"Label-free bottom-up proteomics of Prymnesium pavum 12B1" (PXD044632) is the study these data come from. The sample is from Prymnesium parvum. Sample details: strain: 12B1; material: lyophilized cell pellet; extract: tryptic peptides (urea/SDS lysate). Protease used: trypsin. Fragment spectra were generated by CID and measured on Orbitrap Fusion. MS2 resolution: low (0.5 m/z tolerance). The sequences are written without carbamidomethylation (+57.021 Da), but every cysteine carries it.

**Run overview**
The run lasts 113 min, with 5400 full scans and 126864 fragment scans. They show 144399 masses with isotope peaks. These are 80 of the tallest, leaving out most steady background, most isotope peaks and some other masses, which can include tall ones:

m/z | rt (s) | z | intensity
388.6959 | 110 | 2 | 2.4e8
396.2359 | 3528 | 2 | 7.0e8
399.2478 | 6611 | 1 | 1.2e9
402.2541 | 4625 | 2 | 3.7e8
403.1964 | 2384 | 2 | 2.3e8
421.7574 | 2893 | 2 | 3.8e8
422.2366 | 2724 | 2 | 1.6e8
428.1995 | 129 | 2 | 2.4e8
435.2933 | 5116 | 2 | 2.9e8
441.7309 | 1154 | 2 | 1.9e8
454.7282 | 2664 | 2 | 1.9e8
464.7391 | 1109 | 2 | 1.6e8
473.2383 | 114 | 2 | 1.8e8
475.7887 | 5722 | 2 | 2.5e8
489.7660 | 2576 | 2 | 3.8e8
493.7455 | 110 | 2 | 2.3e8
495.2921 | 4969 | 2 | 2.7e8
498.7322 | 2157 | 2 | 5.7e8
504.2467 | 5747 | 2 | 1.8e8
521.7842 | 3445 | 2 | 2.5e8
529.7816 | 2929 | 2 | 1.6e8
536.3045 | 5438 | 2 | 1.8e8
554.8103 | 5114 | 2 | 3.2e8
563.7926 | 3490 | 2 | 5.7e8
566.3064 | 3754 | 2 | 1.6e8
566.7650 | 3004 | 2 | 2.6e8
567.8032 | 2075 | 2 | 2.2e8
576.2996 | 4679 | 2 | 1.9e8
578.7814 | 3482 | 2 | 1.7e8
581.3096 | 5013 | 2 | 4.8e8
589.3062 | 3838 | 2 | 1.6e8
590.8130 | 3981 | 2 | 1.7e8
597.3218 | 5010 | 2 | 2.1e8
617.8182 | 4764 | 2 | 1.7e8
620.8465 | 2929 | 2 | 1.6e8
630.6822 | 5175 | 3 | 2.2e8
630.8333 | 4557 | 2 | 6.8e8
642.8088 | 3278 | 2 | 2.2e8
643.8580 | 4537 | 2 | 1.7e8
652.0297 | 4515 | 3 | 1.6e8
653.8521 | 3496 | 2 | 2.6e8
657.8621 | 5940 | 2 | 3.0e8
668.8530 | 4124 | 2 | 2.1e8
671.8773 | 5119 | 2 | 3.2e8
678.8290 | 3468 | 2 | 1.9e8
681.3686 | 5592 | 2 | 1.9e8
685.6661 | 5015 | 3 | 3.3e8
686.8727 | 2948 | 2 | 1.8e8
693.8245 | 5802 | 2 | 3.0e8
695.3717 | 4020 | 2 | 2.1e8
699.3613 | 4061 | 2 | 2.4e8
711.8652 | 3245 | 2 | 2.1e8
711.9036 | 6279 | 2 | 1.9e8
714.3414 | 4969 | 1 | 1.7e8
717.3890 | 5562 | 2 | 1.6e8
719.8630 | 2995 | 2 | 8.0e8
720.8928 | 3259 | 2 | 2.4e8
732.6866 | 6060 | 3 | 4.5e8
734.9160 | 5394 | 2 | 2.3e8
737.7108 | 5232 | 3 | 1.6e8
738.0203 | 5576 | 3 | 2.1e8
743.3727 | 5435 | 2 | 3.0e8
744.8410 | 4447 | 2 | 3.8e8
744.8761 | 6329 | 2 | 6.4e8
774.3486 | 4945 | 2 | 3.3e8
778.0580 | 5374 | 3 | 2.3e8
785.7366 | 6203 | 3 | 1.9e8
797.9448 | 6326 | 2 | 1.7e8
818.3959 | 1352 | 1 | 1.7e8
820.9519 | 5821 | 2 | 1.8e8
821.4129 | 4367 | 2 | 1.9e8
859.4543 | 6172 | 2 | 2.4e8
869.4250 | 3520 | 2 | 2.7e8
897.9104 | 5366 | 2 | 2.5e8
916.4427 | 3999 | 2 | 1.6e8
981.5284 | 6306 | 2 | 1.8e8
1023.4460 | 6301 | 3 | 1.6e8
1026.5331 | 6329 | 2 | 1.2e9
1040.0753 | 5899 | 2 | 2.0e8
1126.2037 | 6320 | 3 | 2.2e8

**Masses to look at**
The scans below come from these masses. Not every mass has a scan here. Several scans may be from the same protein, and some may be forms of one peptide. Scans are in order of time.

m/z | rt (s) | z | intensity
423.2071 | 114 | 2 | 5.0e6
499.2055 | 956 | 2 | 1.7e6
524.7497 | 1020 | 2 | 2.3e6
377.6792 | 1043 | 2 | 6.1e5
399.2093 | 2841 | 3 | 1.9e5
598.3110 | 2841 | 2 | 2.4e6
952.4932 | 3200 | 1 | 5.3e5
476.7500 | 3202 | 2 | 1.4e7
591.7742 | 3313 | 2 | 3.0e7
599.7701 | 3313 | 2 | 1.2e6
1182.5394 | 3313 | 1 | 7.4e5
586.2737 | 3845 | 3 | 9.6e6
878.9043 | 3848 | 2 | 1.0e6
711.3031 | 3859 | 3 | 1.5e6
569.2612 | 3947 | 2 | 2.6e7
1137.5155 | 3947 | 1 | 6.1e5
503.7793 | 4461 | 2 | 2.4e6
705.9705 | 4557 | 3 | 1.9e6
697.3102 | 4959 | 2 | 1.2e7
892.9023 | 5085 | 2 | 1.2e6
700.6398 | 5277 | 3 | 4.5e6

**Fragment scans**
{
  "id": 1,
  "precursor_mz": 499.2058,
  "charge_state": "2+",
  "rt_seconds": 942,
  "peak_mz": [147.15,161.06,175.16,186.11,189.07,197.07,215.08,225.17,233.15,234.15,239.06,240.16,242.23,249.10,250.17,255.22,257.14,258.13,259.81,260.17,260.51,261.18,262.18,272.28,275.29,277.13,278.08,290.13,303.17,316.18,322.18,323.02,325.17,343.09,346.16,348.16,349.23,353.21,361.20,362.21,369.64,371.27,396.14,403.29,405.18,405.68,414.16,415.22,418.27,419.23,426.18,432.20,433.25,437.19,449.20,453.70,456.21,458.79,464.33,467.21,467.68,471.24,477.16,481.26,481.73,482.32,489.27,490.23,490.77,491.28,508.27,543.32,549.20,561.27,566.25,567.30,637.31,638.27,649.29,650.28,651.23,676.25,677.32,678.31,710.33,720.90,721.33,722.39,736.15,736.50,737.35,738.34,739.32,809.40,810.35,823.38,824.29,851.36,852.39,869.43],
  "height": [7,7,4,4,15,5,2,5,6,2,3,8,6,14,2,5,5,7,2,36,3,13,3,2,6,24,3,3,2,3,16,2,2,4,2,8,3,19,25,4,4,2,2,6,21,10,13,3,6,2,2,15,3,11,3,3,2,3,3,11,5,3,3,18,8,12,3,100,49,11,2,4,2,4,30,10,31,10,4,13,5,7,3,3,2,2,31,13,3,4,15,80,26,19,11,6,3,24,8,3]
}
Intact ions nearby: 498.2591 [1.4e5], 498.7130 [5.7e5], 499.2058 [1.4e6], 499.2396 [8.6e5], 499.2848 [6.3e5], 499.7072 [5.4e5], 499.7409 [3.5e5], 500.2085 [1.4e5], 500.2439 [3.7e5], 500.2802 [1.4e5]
Explained peaks: y1 = 175.16, y2 = 322.18, y3 = 437.19, y4 = 566.25, y5 = 637.31, y6 = 738.34, y7 = 809.40, y7²⁺ = 405.18, b2 = 189.07, b3 = 260.17, b4 = 361.20, b5 = 432.20, b6 = 561.27, b7 = 676.25, b8 = 823.38, y4-NH3 = 549.20, y6-NH3 = 721.33, b5-H2O = 414.16, b6-H2O = 543.32, a2 = 161.06, precursor-H2O²⁺ = 490.23, b4 iso1 = 362.21, b5-H2O iso1 = 415.22, b5 iso1 = 433.25, y4 iso1 = 567.30, y5 iso1 = 638.27, b7 iso1 = 677.32, y6-NH3 iso1 = 722.39, y6 iso1 = 739.32, y7 iso1 = 810.35, b8 iso1 = 824.29
Top hit: GMATAEDM(ox)R
Chance of being right: 0.99
Also possible: none
Protein: Calreticulin (AB1Y20_008697, A0AB34IS83)

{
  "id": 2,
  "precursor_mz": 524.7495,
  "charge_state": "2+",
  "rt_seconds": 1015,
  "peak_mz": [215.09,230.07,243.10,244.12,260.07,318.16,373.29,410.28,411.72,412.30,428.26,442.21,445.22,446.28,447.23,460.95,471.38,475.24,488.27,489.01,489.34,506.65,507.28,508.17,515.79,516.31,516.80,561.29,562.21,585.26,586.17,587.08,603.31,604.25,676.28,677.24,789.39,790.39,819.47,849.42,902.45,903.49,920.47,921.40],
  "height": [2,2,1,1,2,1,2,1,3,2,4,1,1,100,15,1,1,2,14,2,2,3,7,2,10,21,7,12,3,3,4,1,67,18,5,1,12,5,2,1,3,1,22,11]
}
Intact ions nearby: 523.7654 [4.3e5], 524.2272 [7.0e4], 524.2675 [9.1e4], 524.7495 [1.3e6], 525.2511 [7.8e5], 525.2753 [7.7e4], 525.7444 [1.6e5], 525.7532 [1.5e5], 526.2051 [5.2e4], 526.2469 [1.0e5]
Explained peaks: y4 = 446.28, y5 = 561.29, y6 = 676.28, y7 = 789.39, y8 = 920.47, b2 = 260.07, b3 = 373.29, b4 = 488.27, b5 = 603.31, y4-H2O = 428.26, b5-H2O = 585.26, b5-NH3 = 586.17, precursor-H2O²⁺ = 515.79, y4 iso1 = 447.23, y5 iso1 = 562.21, b5-NH3 iso1 = 587.08, b5 iso1 = 604.25, y6 iso1 = 677.24, y7 iso1 = 790.39, y8 iso1 = 921.40
Top hit: KMIDDPSDK
Chance of being right: 0.99
Also possible: none
Protein: Calreticulin (AB1Y20_008697, A0AB34IS83)

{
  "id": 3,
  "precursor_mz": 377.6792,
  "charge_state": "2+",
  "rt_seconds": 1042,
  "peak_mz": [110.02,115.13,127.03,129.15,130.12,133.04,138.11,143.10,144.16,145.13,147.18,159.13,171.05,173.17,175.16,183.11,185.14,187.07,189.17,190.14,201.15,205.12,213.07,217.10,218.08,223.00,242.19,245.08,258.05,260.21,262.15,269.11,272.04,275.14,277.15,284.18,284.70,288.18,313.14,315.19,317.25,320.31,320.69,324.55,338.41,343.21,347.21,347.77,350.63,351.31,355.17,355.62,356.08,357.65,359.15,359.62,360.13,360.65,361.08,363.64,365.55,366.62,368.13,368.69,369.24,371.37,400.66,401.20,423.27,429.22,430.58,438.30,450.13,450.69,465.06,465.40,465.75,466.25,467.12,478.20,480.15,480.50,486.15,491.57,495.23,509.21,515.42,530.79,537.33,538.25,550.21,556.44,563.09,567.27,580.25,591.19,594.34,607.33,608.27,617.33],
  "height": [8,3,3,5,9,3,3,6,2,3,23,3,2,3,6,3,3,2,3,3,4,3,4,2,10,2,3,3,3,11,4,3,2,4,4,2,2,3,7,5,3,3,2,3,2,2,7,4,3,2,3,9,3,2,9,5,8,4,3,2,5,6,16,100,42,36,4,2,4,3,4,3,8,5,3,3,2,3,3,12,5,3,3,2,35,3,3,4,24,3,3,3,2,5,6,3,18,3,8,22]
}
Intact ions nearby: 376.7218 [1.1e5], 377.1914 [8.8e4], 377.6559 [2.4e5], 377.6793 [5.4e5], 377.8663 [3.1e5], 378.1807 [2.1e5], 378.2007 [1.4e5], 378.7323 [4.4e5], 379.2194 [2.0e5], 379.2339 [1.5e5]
Explained peaks: y1 = 147.18, y2 = 260.21, y3 = 423.27, y5 = 537.33, y6 = 594.34, b2 = 218.08, b3 = 275.14, b5 = 495.23, b6 = 608.27, y1-NH3 = 130.12, a1 = 133.04, precursor-H2O²⁺ = 368.69, y5 iso1 = 538.25
Top hit: CGGGYIK
Chance of being right: 0.99
Also possible: none
Protein: Calreticulin (AB1Y20_008697, A0AB34IS83)

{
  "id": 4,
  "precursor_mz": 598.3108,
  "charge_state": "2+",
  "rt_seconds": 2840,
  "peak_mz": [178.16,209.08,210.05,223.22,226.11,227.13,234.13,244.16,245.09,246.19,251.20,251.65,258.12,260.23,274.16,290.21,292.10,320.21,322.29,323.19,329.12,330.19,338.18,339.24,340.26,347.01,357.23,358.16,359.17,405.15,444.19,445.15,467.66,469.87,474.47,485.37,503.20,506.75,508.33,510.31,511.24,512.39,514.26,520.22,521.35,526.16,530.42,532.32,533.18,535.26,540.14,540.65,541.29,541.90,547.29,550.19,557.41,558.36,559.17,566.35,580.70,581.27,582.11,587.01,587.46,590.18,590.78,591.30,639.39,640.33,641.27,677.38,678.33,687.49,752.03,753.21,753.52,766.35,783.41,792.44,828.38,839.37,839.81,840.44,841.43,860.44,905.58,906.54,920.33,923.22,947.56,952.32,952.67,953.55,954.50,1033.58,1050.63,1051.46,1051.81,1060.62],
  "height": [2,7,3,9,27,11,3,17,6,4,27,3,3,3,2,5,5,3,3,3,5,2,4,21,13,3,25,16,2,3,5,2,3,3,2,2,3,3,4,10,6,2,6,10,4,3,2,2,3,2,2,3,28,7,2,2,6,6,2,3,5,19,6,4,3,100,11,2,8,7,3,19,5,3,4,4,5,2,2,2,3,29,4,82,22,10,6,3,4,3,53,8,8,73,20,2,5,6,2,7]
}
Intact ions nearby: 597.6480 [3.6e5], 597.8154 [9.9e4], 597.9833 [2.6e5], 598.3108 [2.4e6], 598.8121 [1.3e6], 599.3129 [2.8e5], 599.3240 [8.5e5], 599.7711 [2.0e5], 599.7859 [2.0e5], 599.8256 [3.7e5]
Explained peaks: y4 = 510.31, y5 = 639.39, y7 = 839.37, y9²⁺ = 541.29, b2 = 244.16, b3 = 357.23, b4 = 444.19, b5 = 557.41, y2-H2O = 258.12, b2-H2O = 226.11, b3-H2O = 339.24, precursor-NH3²⁺ = 590.18
Top hit: DKISLEYAEK
Chance of being right: 0.99
Also possible: none
Protein: Calreticulin (AB1Y20_008697, A0AB34IS83)

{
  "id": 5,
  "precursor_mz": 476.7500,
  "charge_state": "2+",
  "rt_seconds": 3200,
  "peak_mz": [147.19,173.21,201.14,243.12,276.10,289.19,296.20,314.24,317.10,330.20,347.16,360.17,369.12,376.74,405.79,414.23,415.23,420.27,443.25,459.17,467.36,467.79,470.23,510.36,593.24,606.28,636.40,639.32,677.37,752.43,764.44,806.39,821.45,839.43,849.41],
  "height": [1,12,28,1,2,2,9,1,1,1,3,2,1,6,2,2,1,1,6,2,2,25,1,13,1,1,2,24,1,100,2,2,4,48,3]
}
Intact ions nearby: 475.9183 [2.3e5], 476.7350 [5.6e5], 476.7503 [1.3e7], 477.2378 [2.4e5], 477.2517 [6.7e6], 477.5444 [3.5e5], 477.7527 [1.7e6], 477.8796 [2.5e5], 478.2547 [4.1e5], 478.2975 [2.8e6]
Compared with scan 4, the neutral mass is about 243.12 Da lighter. Recurring here: that scan's y4, y5 and y7. Shifted by that mass: scan 4's b4 to 201.14 (b2 here).
Explained peaks: y3 = 347.16, y4 = 510.36, y5 = 639.32, y6 = 752.43, y6²⁺ = 376.74, y7 = 839.43, b2 = 201.14, b4 = 443.25, b6 = 677.37, b7 = 806.39, y7-H2O = 821.45, b3-H2O = 296.20, a2 = 173.21, precursor-H2O²⁺ = 467.79
Top hit: ISLEYAEK
Chance of being right: 0.99
Also possible: none
Protein: Calreticulin (AB1Y20_008697, A0AB34IS83)

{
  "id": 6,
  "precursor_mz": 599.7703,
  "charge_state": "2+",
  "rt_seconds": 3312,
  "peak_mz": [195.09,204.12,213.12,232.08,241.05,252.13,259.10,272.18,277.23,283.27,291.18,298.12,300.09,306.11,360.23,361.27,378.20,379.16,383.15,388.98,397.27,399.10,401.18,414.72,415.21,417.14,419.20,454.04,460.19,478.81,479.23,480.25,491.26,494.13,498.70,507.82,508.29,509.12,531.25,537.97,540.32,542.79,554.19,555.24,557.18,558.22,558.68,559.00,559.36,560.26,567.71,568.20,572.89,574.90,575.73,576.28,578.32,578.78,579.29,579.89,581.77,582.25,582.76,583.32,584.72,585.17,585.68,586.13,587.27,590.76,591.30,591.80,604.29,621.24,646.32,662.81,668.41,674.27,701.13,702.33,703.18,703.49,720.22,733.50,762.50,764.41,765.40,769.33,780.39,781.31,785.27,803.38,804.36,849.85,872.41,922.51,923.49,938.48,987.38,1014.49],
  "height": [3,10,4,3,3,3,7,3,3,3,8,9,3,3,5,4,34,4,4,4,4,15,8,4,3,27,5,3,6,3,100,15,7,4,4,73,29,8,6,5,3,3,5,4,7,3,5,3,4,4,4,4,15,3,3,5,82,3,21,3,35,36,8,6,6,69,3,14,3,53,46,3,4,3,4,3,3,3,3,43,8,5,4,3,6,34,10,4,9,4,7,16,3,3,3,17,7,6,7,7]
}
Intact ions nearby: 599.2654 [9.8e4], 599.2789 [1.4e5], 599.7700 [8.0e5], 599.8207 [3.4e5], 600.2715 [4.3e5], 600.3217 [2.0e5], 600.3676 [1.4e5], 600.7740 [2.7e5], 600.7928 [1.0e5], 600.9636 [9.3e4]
Explained peaks: y2 = 204.12, y3 = 291.18, y4 = 378.20, y5 = 479.23, y6 = 578.32, y7 = 764.41, y9 = 922.51, b5 = 621.24, b6 = 720.22, y4-H2O = 360.23, y6-H2O = 560.26, b2-H2O = 259.10, b4-H2O = 417.14, b6-H2O = 702.33, b7-H2O = 803.38, a3 = 306.11, precursor-H2O²⁺ = 590.76, y4 iso1 = 379.16, y5 iso1 = 480.25, b6-H2O iso1 = 703.18, y7 iso1 = 765.40, b7-H2O iso1 = 804.36, y9 iso1 = 923.49
Top hit: EM(ox)GTWVTSSGK
Chance of being right: 0.99
Also possible: none
Protein: Calreticulin (AB1Y20_008697, A0AB34IS83)

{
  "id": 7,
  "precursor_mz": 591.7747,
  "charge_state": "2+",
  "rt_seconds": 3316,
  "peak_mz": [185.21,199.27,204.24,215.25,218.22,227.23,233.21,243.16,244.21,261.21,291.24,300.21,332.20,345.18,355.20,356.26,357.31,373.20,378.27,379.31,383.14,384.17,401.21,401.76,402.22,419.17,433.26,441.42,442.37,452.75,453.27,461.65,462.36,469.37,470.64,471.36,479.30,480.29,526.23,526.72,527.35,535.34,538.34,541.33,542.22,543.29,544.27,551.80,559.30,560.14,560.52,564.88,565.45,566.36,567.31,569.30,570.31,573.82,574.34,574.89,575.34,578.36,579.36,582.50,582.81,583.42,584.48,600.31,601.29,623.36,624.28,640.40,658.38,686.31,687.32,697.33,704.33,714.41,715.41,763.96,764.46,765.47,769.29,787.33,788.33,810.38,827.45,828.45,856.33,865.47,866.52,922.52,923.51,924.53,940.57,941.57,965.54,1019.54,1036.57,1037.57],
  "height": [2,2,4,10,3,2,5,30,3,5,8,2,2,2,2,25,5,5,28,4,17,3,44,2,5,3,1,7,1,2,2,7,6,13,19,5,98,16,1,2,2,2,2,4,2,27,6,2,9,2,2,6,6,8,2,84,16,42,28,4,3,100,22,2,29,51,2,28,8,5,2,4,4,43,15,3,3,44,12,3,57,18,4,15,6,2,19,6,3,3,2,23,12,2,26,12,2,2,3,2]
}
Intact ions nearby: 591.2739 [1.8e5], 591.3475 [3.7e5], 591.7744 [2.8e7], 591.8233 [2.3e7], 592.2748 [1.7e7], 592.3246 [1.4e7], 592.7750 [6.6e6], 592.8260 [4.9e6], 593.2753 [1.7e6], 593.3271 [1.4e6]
Relative to scan 6, this peptide measures about 15.99 Da lighter. The peaks in common include scan 6's y2, y3, y4, y5, y6, y7 and y9. Shifted by that mass: that scan's b6 to 704.33.
Explained peaks: y2 = 204.24, y3 = 291.24, y4 = 378.27, y5 = 479.30, y6 = 578.36, y7 = 764.46, y8 = 865.47, y9 = 922.52, y10²⁺ = 527.35, b2 = 261.21, b4 = 419.17, b6 = 704.33, b2-H2O = 243.16, b4-H2O = 401.21, b6-H2O = 686.31, b7-H2O = 787.33, a2 = 233.21, precursor-H2O²⁺ = 582.81, y4 iso1 = 379.31, y5 iso1 = 480.29, y6 iso1 = 579.36, b6-H2O iso1 = 687.32, y7 iso1 = 765.47, b7-H2O iso1 = 788.33, y8 iso1 = 866.52, y9 iso1 = 923.51
Top hit: EMGTWVTSSGK
Chance of being right: 0.99
Also possible: none
Protein: Calreticulin (AB1Y20_008697, A0AB34IS83)

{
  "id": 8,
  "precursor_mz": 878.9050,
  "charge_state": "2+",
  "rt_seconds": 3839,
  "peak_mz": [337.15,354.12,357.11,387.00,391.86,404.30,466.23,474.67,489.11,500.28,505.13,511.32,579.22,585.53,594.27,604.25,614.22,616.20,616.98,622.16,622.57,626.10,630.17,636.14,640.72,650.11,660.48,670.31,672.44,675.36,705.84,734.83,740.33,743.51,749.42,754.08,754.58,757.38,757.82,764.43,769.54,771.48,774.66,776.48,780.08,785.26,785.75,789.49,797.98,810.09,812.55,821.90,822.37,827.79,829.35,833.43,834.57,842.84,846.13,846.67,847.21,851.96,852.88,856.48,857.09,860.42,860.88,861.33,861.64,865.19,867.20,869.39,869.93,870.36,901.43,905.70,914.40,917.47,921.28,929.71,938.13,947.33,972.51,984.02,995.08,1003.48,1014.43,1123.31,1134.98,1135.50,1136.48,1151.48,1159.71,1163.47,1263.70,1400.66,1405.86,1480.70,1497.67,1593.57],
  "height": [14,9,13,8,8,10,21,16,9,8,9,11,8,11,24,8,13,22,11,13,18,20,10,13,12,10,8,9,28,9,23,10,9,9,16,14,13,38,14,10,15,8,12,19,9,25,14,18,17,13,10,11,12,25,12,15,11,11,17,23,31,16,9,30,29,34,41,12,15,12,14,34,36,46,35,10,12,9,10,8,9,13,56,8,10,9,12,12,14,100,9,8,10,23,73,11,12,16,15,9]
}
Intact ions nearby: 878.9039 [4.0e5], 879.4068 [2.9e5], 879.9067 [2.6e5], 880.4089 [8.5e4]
Explained peaks: y6 = 594.27, y8 = 901.43, y9 = 972.51, y10 = 1135.50, y11 = 1263.70, y12 = 1400.66, y13²⁺ = 757.82, y14²⁺ = 822.37, b3 = 357.11, b5 = 622.16, b6 = 785.26, b7 = 856.48, b8 = 1003.48, b9 = 1163.47, b5-H2O = 604.25, a4 = 466.23, a6 = 757.38, b13 or y13-NH3 = 1497.67, precursor-H2O²⁺ = 870.36, y10 iso1 = 1136.48
Top hit: IENHQYAFCGGGYIK
Chance of being right: 0.99
Also possible: none
Protein: Calreticulin (AB1Y20_008697, A0AB34IS83)

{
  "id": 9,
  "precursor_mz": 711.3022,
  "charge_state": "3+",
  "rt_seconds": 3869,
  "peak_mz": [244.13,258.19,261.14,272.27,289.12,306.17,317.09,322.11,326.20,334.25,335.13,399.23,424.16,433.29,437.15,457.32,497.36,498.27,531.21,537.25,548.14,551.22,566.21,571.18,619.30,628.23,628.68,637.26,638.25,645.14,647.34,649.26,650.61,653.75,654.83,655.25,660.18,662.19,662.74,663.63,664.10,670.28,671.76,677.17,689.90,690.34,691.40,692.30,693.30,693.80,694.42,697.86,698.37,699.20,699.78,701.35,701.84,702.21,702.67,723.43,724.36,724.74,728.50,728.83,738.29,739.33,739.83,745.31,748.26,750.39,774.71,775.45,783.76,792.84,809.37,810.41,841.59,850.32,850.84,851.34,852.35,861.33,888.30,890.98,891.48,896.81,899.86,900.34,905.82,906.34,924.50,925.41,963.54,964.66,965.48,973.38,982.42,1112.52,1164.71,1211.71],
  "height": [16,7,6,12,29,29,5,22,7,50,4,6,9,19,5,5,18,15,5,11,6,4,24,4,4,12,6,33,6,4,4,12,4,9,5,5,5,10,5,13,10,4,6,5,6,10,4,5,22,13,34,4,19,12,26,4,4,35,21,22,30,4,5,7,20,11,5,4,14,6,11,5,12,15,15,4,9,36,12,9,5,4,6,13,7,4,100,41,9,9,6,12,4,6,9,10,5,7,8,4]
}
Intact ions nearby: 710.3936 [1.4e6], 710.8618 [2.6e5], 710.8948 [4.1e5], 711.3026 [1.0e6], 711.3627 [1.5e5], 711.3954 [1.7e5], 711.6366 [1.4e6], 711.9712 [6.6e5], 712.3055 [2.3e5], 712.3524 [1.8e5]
Against scan 1, this peptide measures about 1134.49 Da heavier. Recurring here: scan 1's y2, y3, y4, y5, y6 and y7.
Explained peaks: y2 = 322.11, y3 = 437.15, y4 = 566.21, y5 = 637.26, y6 = 738.29, y7 = 809.37, y11²⁺ = 628.23, y12²⁺ = 664.10, y13²⁺ = 728.50, y14²⁺ = 792.84, y15²⁺ = 850.32, y16²⁺ = 899.86, b2 = 334.25, b3 = 433.29, b11²⁺ = 662.19, b12²⁺ = 697.86, b13²⁺ = 748.26, b16²⁺ = 905.82, y16-H2O²⁺ = 890.98, a2 = 306.17, a5 or y17³⁺ = 649.26, b14²⁺ or y14-H2O²⁺ = 783.76, y17²⁺ or b8-H2O = 973.38, y5 iso1 = 638.25, y6 iso1 = 739.33, y7 iso1 = 810.41
Top hit: WFVDEEANKGM(ox)ATAEDM(ox)R
Chance of being right: 0.99
Also possible: none
Protein: Calreticulin (AB1Y20_008697, A0AB34IS83)

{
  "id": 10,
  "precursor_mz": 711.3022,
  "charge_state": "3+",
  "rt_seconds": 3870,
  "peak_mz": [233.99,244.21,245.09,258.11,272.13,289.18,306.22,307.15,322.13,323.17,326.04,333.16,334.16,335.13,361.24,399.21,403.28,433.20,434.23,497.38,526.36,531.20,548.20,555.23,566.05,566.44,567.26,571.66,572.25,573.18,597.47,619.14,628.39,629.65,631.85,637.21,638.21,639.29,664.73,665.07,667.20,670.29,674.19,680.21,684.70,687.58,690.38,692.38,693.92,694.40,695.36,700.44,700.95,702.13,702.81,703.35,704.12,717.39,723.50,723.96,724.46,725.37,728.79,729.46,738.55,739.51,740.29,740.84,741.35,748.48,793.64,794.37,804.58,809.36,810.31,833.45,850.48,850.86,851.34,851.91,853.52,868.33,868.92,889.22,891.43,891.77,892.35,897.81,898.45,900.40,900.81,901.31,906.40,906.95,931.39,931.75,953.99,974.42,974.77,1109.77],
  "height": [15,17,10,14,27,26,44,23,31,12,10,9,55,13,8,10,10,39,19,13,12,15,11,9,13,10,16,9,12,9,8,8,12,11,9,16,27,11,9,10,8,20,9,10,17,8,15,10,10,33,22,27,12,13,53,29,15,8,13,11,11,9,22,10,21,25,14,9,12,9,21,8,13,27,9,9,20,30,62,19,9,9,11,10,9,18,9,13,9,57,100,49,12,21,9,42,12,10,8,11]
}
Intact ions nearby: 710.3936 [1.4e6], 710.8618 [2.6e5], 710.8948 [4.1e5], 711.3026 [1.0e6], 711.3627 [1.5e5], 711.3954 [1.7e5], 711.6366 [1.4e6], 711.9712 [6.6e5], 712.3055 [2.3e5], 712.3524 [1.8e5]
Same precursor as scan 9 and at about the same time. The peaks in common include scan 9's b2, b3, b13²⁺, y2, y5, y7, y11²⁺ and y15²⁺.
Explained peaks: y2 = 322.13, y5 = 637.21, y7 = 809.36, y11²⁺ = 628.39, y15²⁺ = 850.48, b2 = 334.16, b3 = 433.20, b13²⁺ = 748.48, b8-NH3 = 974.42, a2 = 306.22, b4 or y4-H2O = 548.20, y7 iso1 = 810.31
Top hit: WFVDEEANKGM(ox)ATAEDM(ox)R
Chance of being right: 0.99
Also possible: none
Protein: Calreticulin (AB1Y20_008697, A0AB34IS83)

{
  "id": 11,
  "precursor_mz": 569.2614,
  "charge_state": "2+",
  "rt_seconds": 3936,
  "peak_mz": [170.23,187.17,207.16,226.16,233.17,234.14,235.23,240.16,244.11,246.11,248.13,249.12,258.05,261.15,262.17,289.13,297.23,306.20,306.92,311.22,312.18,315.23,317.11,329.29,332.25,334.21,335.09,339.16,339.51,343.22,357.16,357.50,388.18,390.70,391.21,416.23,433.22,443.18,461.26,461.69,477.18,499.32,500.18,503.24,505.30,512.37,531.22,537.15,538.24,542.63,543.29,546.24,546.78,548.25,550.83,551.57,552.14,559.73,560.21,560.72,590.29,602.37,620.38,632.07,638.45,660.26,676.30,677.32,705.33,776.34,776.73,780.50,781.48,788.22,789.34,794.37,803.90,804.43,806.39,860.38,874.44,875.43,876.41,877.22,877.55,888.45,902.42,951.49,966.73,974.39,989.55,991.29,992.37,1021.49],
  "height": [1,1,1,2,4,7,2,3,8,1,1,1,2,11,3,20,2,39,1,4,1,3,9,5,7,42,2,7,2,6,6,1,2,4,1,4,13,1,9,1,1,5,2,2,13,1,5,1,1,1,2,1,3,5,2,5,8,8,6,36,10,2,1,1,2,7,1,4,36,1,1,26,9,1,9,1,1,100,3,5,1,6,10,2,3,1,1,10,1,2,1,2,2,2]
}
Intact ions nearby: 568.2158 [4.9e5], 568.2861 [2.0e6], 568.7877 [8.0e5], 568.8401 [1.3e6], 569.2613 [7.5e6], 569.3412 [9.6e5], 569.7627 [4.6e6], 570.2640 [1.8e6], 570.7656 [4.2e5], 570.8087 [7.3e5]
Explained peaks: y2 = 261.15, y3 = 332.25, y4 = 461.26, y5 = 590.29, y6 = 705.33, y7 = 804.43, y8 = 951.49, b2 = 334.21, b3 = 433.22, b4 = 548.25, b5 = 677.32, b6 = 806.39, y2-NH3 = 244.11, y3-NH3 = 315.23, b2-NH3 = 317.11, b3-NH3 = 416.23, b6-NH3 = 789.34, a2 = 306.20, precursor-H2O²⁺ = 560.72
Top hit: WFVDEEANK
Chance of being right: 0.99
Also possible: none
Protein: Calreticulin (AB1Y20_008697, A0AB34IS83)

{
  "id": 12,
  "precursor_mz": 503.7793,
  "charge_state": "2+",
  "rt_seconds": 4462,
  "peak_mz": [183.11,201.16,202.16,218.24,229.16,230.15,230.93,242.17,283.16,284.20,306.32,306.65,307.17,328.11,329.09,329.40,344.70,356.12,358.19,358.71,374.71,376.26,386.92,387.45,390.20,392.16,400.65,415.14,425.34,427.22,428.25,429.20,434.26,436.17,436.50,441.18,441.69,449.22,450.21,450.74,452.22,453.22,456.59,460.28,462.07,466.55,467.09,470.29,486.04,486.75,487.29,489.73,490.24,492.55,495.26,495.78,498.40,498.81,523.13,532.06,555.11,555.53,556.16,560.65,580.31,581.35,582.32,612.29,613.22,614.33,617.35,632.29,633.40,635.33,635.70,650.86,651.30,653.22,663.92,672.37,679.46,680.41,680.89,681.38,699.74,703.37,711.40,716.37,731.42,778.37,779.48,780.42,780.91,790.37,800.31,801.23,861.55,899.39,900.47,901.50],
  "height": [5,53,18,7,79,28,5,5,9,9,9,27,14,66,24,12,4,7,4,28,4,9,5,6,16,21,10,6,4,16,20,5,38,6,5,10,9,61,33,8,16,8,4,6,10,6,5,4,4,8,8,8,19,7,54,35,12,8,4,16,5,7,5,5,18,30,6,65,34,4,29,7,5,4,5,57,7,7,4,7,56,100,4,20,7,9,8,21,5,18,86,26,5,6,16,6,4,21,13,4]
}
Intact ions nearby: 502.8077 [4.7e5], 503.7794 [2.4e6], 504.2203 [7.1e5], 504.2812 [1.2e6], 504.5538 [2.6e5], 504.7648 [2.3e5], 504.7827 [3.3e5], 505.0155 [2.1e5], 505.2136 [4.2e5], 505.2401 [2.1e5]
Explained peaks: y2 = 218.24, y4 = 452.22, y5 = 580.31, y6 = 679.46, y7 = 778.37, b2 = 229.16, b3 = 328.11, b4 = 427.22, a2 = 201.16
Top hit: DLVVQFSAK
Chance of being right: 0.95
Also possible: none
Protein: Calreticulin (AB1Y20_008697, A0AB34IS83)

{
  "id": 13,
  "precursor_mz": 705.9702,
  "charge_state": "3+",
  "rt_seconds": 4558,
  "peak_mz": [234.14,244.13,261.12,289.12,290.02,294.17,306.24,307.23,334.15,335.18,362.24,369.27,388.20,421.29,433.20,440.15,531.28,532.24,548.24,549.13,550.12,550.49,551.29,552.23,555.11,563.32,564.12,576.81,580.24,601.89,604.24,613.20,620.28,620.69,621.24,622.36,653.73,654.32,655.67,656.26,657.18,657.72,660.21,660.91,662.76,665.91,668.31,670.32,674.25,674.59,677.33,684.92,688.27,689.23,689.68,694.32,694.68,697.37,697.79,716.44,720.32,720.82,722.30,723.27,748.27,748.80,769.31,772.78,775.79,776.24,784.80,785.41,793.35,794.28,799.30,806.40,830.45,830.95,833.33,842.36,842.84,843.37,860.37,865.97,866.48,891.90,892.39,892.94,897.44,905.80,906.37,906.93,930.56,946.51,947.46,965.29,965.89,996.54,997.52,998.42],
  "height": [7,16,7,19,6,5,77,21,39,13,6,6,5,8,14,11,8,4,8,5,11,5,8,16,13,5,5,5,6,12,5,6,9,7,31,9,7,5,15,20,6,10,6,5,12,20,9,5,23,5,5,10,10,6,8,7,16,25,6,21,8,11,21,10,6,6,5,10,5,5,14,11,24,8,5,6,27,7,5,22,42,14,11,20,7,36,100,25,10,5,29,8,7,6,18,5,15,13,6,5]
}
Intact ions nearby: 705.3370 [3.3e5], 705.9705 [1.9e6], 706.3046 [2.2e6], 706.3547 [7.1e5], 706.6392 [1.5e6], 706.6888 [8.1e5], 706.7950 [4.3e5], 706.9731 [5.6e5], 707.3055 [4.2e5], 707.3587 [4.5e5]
Relative to scan 9, this peptide measures about 16.00 Da lighter. Recurring here: that scan's b2, b3 and b12²⁺. Moved by the same mass: that scan's y2 to 306.24, y3 to 421.29, y4 to 550.12, y5 to 621.24, y6 to 722.30.
Explained peaks: y2 = 306.24, y3 = 421.29, y4 = 550.12, y5 = 621.24, y6 = 722.30, y7 = 793.35, y10²⁺ = 563.32, y11²⁺ = 620.28, y12²⁺ = 656.26, y13²⁺ = 720.32, y14²⁺ = 784.80, y15²⁺ = 842.84, y16²⁺ = 891.90, y17²⁺ = 965.89, b2 = 334.15, b3 = 433.20, b4 = 548.24, b5 = 677.33, b6 = 806.40, b11²⁺ = 662.76, b12²⁺ = 697.79, b16²⁺ = 906.37, y2-NH3 = 289.12, y5-NH3 = 604.24, y5 iso1 = 622.36, y6 iso1 = 723.27, y7 iso1 = 794.28
Top hit: WFVDEEANKGM(ox)ATAEDMR
Chance of being right: 0.99
Also possible: none
Protein: Calreticulin (AB1Y20_008697, A0AB34IS83)

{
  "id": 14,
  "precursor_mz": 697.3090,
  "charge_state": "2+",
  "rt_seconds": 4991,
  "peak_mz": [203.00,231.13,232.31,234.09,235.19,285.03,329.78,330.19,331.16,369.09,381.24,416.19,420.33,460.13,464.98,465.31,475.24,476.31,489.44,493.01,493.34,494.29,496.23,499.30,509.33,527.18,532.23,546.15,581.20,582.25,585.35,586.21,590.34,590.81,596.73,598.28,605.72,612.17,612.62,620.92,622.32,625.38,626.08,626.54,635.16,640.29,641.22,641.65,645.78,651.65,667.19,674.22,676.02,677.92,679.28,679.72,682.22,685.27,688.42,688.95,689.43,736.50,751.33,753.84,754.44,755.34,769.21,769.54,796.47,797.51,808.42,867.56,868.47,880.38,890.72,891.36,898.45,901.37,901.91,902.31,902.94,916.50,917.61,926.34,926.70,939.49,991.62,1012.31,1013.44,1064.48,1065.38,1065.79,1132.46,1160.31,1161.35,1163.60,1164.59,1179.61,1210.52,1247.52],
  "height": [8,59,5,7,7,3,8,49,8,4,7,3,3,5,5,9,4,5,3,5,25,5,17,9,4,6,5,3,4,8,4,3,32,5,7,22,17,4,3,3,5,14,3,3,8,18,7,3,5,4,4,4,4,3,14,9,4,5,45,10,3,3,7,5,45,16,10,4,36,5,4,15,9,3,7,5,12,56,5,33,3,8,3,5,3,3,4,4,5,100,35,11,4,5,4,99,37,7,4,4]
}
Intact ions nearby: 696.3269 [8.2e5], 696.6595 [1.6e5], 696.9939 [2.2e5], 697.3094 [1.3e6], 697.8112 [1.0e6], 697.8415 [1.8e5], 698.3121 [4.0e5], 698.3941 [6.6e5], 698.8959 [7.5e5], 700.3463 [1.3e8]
Explained peaks: y2 = 234.09, y3 = 381.24, y4 = 496.23, y5 = 625.38, y6 = 754.44, y7 = 901.37, y8 = 1064.48, y9 = 1163.60, y9²⁺ = 582.25, b2 = 231.13, b3 = 330.19, b4 = 493.34, b5 = 640.29, b7 = 898.45, b8 = 1013.44, b10 = 1247.52, b4-H2O = 475.24, b5-H2O = 622.32, b6-H2O = 751.33, b7-H2O = 880.38, a2 = 203.00, a4 = 465.31, precursor-H2O²⁺ = 688.42, b4 iso1 = 494.29, b5 iso1 = 641.22, y6 iso1 = 755.34, y8 iso1 = 1065.38, y9 iso1 = 1164.59
Top hit: TEVYFEEDFSK
Chance of being right: 0.99
Also possible: none
Protein: Calreticulin (AB1Y20_008697, A0AB34IS83)

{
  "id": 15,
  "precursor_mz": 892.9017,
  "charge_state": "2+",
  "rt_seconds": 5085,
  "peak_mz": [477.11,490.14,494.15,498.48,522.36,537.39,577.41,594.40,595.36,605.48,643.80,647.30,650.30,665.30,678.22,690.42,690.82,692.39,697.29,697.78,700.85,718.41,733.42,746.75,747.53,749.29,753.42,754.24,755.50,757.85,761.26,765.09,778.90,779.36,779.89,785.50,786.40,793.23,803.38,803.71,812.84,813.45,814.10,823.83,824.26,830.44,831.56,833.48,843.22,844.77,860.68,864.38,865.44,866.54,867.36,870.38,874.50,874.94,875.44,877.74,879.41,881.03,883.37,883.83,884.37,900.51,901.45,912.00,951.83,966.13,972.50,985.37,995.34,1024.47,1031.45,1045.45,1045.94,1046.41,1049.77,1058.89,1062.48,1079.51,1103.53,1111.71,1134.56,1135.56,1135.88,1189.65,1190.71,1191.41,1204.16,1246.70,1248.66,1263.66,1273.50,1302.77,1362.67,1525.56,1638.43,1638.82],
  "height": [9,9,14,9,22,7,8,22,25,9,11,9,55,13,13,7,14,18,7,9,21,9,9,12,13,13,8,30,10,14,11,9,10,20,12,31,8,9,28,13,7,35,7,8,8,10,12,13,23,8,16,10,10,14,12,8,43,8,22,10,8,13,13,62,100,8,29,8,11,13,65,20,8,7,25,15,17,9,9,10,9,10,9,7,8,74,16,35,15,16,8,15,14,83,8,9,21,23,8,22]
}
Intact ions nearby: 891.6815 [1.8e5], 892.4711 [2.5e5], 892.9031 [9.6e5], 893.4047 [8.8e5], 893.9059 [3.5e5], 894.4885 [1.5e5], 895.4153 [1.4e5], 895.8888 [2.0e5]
Compared with scan 8, this peptide measures about 27.99 Da heavier. Shared peaks include scan 8's y6, y8, y9, y10, y11 and y13²⁺. Shifted by that mass: scan 8's b5 to 650.30, b6 to 813.45, b8 to 1031.45, b9 to 1191.41.
Explained peaks: y5 = 537.39, y6 = 594.40, y7 = 754.24, y8 = 901.45, y9 = 972.50, y10 = 1135.56, y11 = 1263.66, y12²⁺ = 700.85, y13²⁺ = 757.85, b4 = 522.36, b5 = 650.30, b6 = 813.45, b8 = 1031.45, b9 = 1191.41, b10 = 1248.66, b12 = 1362.67, b13 = 1525.56, b14 = 1638.82, precursor-H2O²⁺ = 883.83
Top hit: (fo)-IENHQYAFCGGGYIK
Chance of being right: 0.85
Also possible: other (0.15)
Protein: Calreticulin (AB1Y20_008697, A0AB34IS83)

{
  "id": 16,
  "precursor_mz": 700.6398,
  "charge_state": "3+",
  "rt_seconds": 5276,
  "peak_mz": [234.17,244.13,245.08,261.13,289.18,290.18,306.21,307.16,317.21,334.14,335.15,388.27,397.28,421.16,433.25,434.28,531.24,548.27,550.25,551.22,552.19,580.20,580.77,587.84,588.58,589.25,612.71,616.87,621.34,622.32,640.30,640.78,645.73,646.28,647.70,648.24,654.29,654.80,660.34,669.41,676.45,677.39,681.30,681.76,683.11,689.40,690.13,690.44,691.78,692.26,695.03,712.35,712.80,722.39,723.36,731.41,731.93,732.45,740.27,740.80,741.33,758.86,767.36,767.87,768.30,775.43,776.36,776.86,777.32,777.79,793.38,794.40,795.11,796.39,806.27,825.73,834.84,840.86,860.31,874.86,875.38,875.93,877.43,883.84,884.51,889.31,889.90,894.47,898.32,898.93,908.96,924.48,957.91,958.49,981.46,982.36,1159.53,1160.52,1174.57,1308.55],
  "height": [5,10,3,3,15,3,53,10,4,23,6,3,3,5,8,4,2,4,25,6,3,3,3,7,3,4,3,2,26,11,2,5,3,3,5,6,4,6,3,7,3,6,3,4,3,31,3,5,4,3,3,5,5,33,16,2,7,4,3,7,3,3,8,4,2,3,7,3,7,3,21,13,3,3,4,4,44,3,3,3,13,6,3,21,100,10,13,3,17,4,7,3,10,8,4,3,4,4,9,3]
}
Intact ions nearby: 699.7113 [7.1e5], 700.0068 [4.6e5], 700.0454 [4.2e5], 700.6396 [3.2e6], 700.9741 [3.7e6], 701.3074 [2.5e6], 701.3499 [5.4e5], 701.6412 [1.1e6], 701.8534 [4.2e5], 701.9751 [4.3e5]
Compared with scan 13, the neutral mass is about 15.99 Da lighter. The peaks in common include that scan's b5, b6, y2, y3, y4, y5, y6 and y7. Moved by the same mass, divided by the ion's charge: that scan's b11²⁺ to 654.29, b16²⁺ to 898.32, y13²⁺ to 712.35, y14²⁺ to 776.86, y15²⁺ to 834.84.
Explained peaks: y2 = 306.21, y3 = 421.16, y4 = 550.25, y5 = 621.34, y6 = 722.39, y7 = 793.38, y8 = 924.48, y9 = 981.46, y13²⁺ = 712.35, y14²⁺ = 776.86, y15²⁺ = 834.84, y16²⁺ = 883.84, y17²⁺ = 957.91, b2 = 334.14, b3 = 433.25, b4 = 548.27, b5 = 677.39, b6 = 806.27, b7 = 877.43, b11²⁺ = 654.29, b16²⁺ = 898.32, y2-NH3 = 289.18, y16-NH3²⁺ or y16-H2O²⁺ = 875.38, b16-H2O²⁺ or b16-NH3²⁺ = 889.31, y4 iso1 = 551.22, y5 iso1 = 622.32, y6 iso1 = 723.36, y7 iso1 = 794.40, y9 iso1 = 982.36
Top hit: WFVDEEANKGMATAEDMR
Chance of being right: 0.99
Also possible: none
Protein: Calreticulin (AB1Y20_008697, A0AB34IS83)

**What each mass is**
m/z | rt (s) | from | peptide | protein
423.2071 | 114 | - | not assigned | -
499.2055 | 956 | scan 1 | GMATAEDM(ox)R | Calreticulin (A0AB34IS83)
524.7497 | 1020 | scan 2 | KMIDDPSDK | Calreticulin (A0AB34IS83)
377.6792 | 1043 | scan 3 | CGGGYIK | Calreticulin (A0AB34IS83)
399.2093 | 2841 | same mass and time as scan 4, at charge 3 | DKISLEYAEK | Calreticulin (A0AB34IS83)
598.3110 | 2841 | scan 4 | DKISLEYAEK | Calreticulin (A0AB34IS83)
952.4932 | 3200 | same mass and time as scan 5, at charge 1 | ISLEYAEK | Calreticulin (A0AB34IS83)
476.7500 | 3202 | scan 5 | ISLEYAEK | Calreticulin (A0AB34IS83)
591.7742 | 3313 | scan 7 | EMGTWVTSSGK | Calreticulin (A0AB34IS83)
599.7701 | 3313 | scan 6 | EM(ox)GTWVTSSGK | Calreticulin (A0AB34IS83)
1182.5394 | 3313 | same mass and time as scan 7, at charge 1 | EMGTWVTSSGK | Calreticulin (A0AB34IS83)
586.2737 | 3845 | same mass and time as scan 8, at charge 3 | IENHQYAFCGGGYIK | Calreticulin (A0AB34IS83)
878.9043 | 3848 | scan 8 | IENHQYAFCGGGYIK | Calreticulin (A0AB34IS83)
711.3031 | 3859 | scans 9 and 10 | WFVDEEANKGM(ox)ATAEDM(ox)R | Calreticulin (A0AB34IS83)
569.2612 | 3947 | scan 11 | WFVDEEANK | Calreticulin (A0AB34IS83)
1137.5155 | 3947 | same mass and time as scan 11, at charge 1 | WFVDEEANK | Calreticulin (A0AB34IS83)
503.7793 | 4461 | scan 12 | DLVVQFSAK | Calreticulin (A0AB34IS83)
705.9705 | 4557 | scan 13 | WFVDEEANKGM(ox)ATAEDMR | Calreticulin (A0AB34IS83)
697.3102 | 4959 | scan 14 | TEVYFEEDFSK | Calreticulin (A0AB34IS83)
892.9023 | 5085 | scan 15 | (fo)-IENHQYAFCGGGYIK | Calreticulin (A0AB34IS83)
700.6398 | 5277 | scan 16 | WFVDEEANKGMATAEDMR | Calreticulin (A0AB34IS83)

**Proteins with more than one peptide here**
- Scans 1, 2, 3, 4, 5, 6, 7, 8, 9, 10, 11, 12, 13, 14, 15 and 16: 11 peptides of Calreticulin (AB1Y20_008697, A0AB34IS83). These scans cover residues 17-27, 41-69, 87-110, 158-167 and 207-215 of its 391 residues.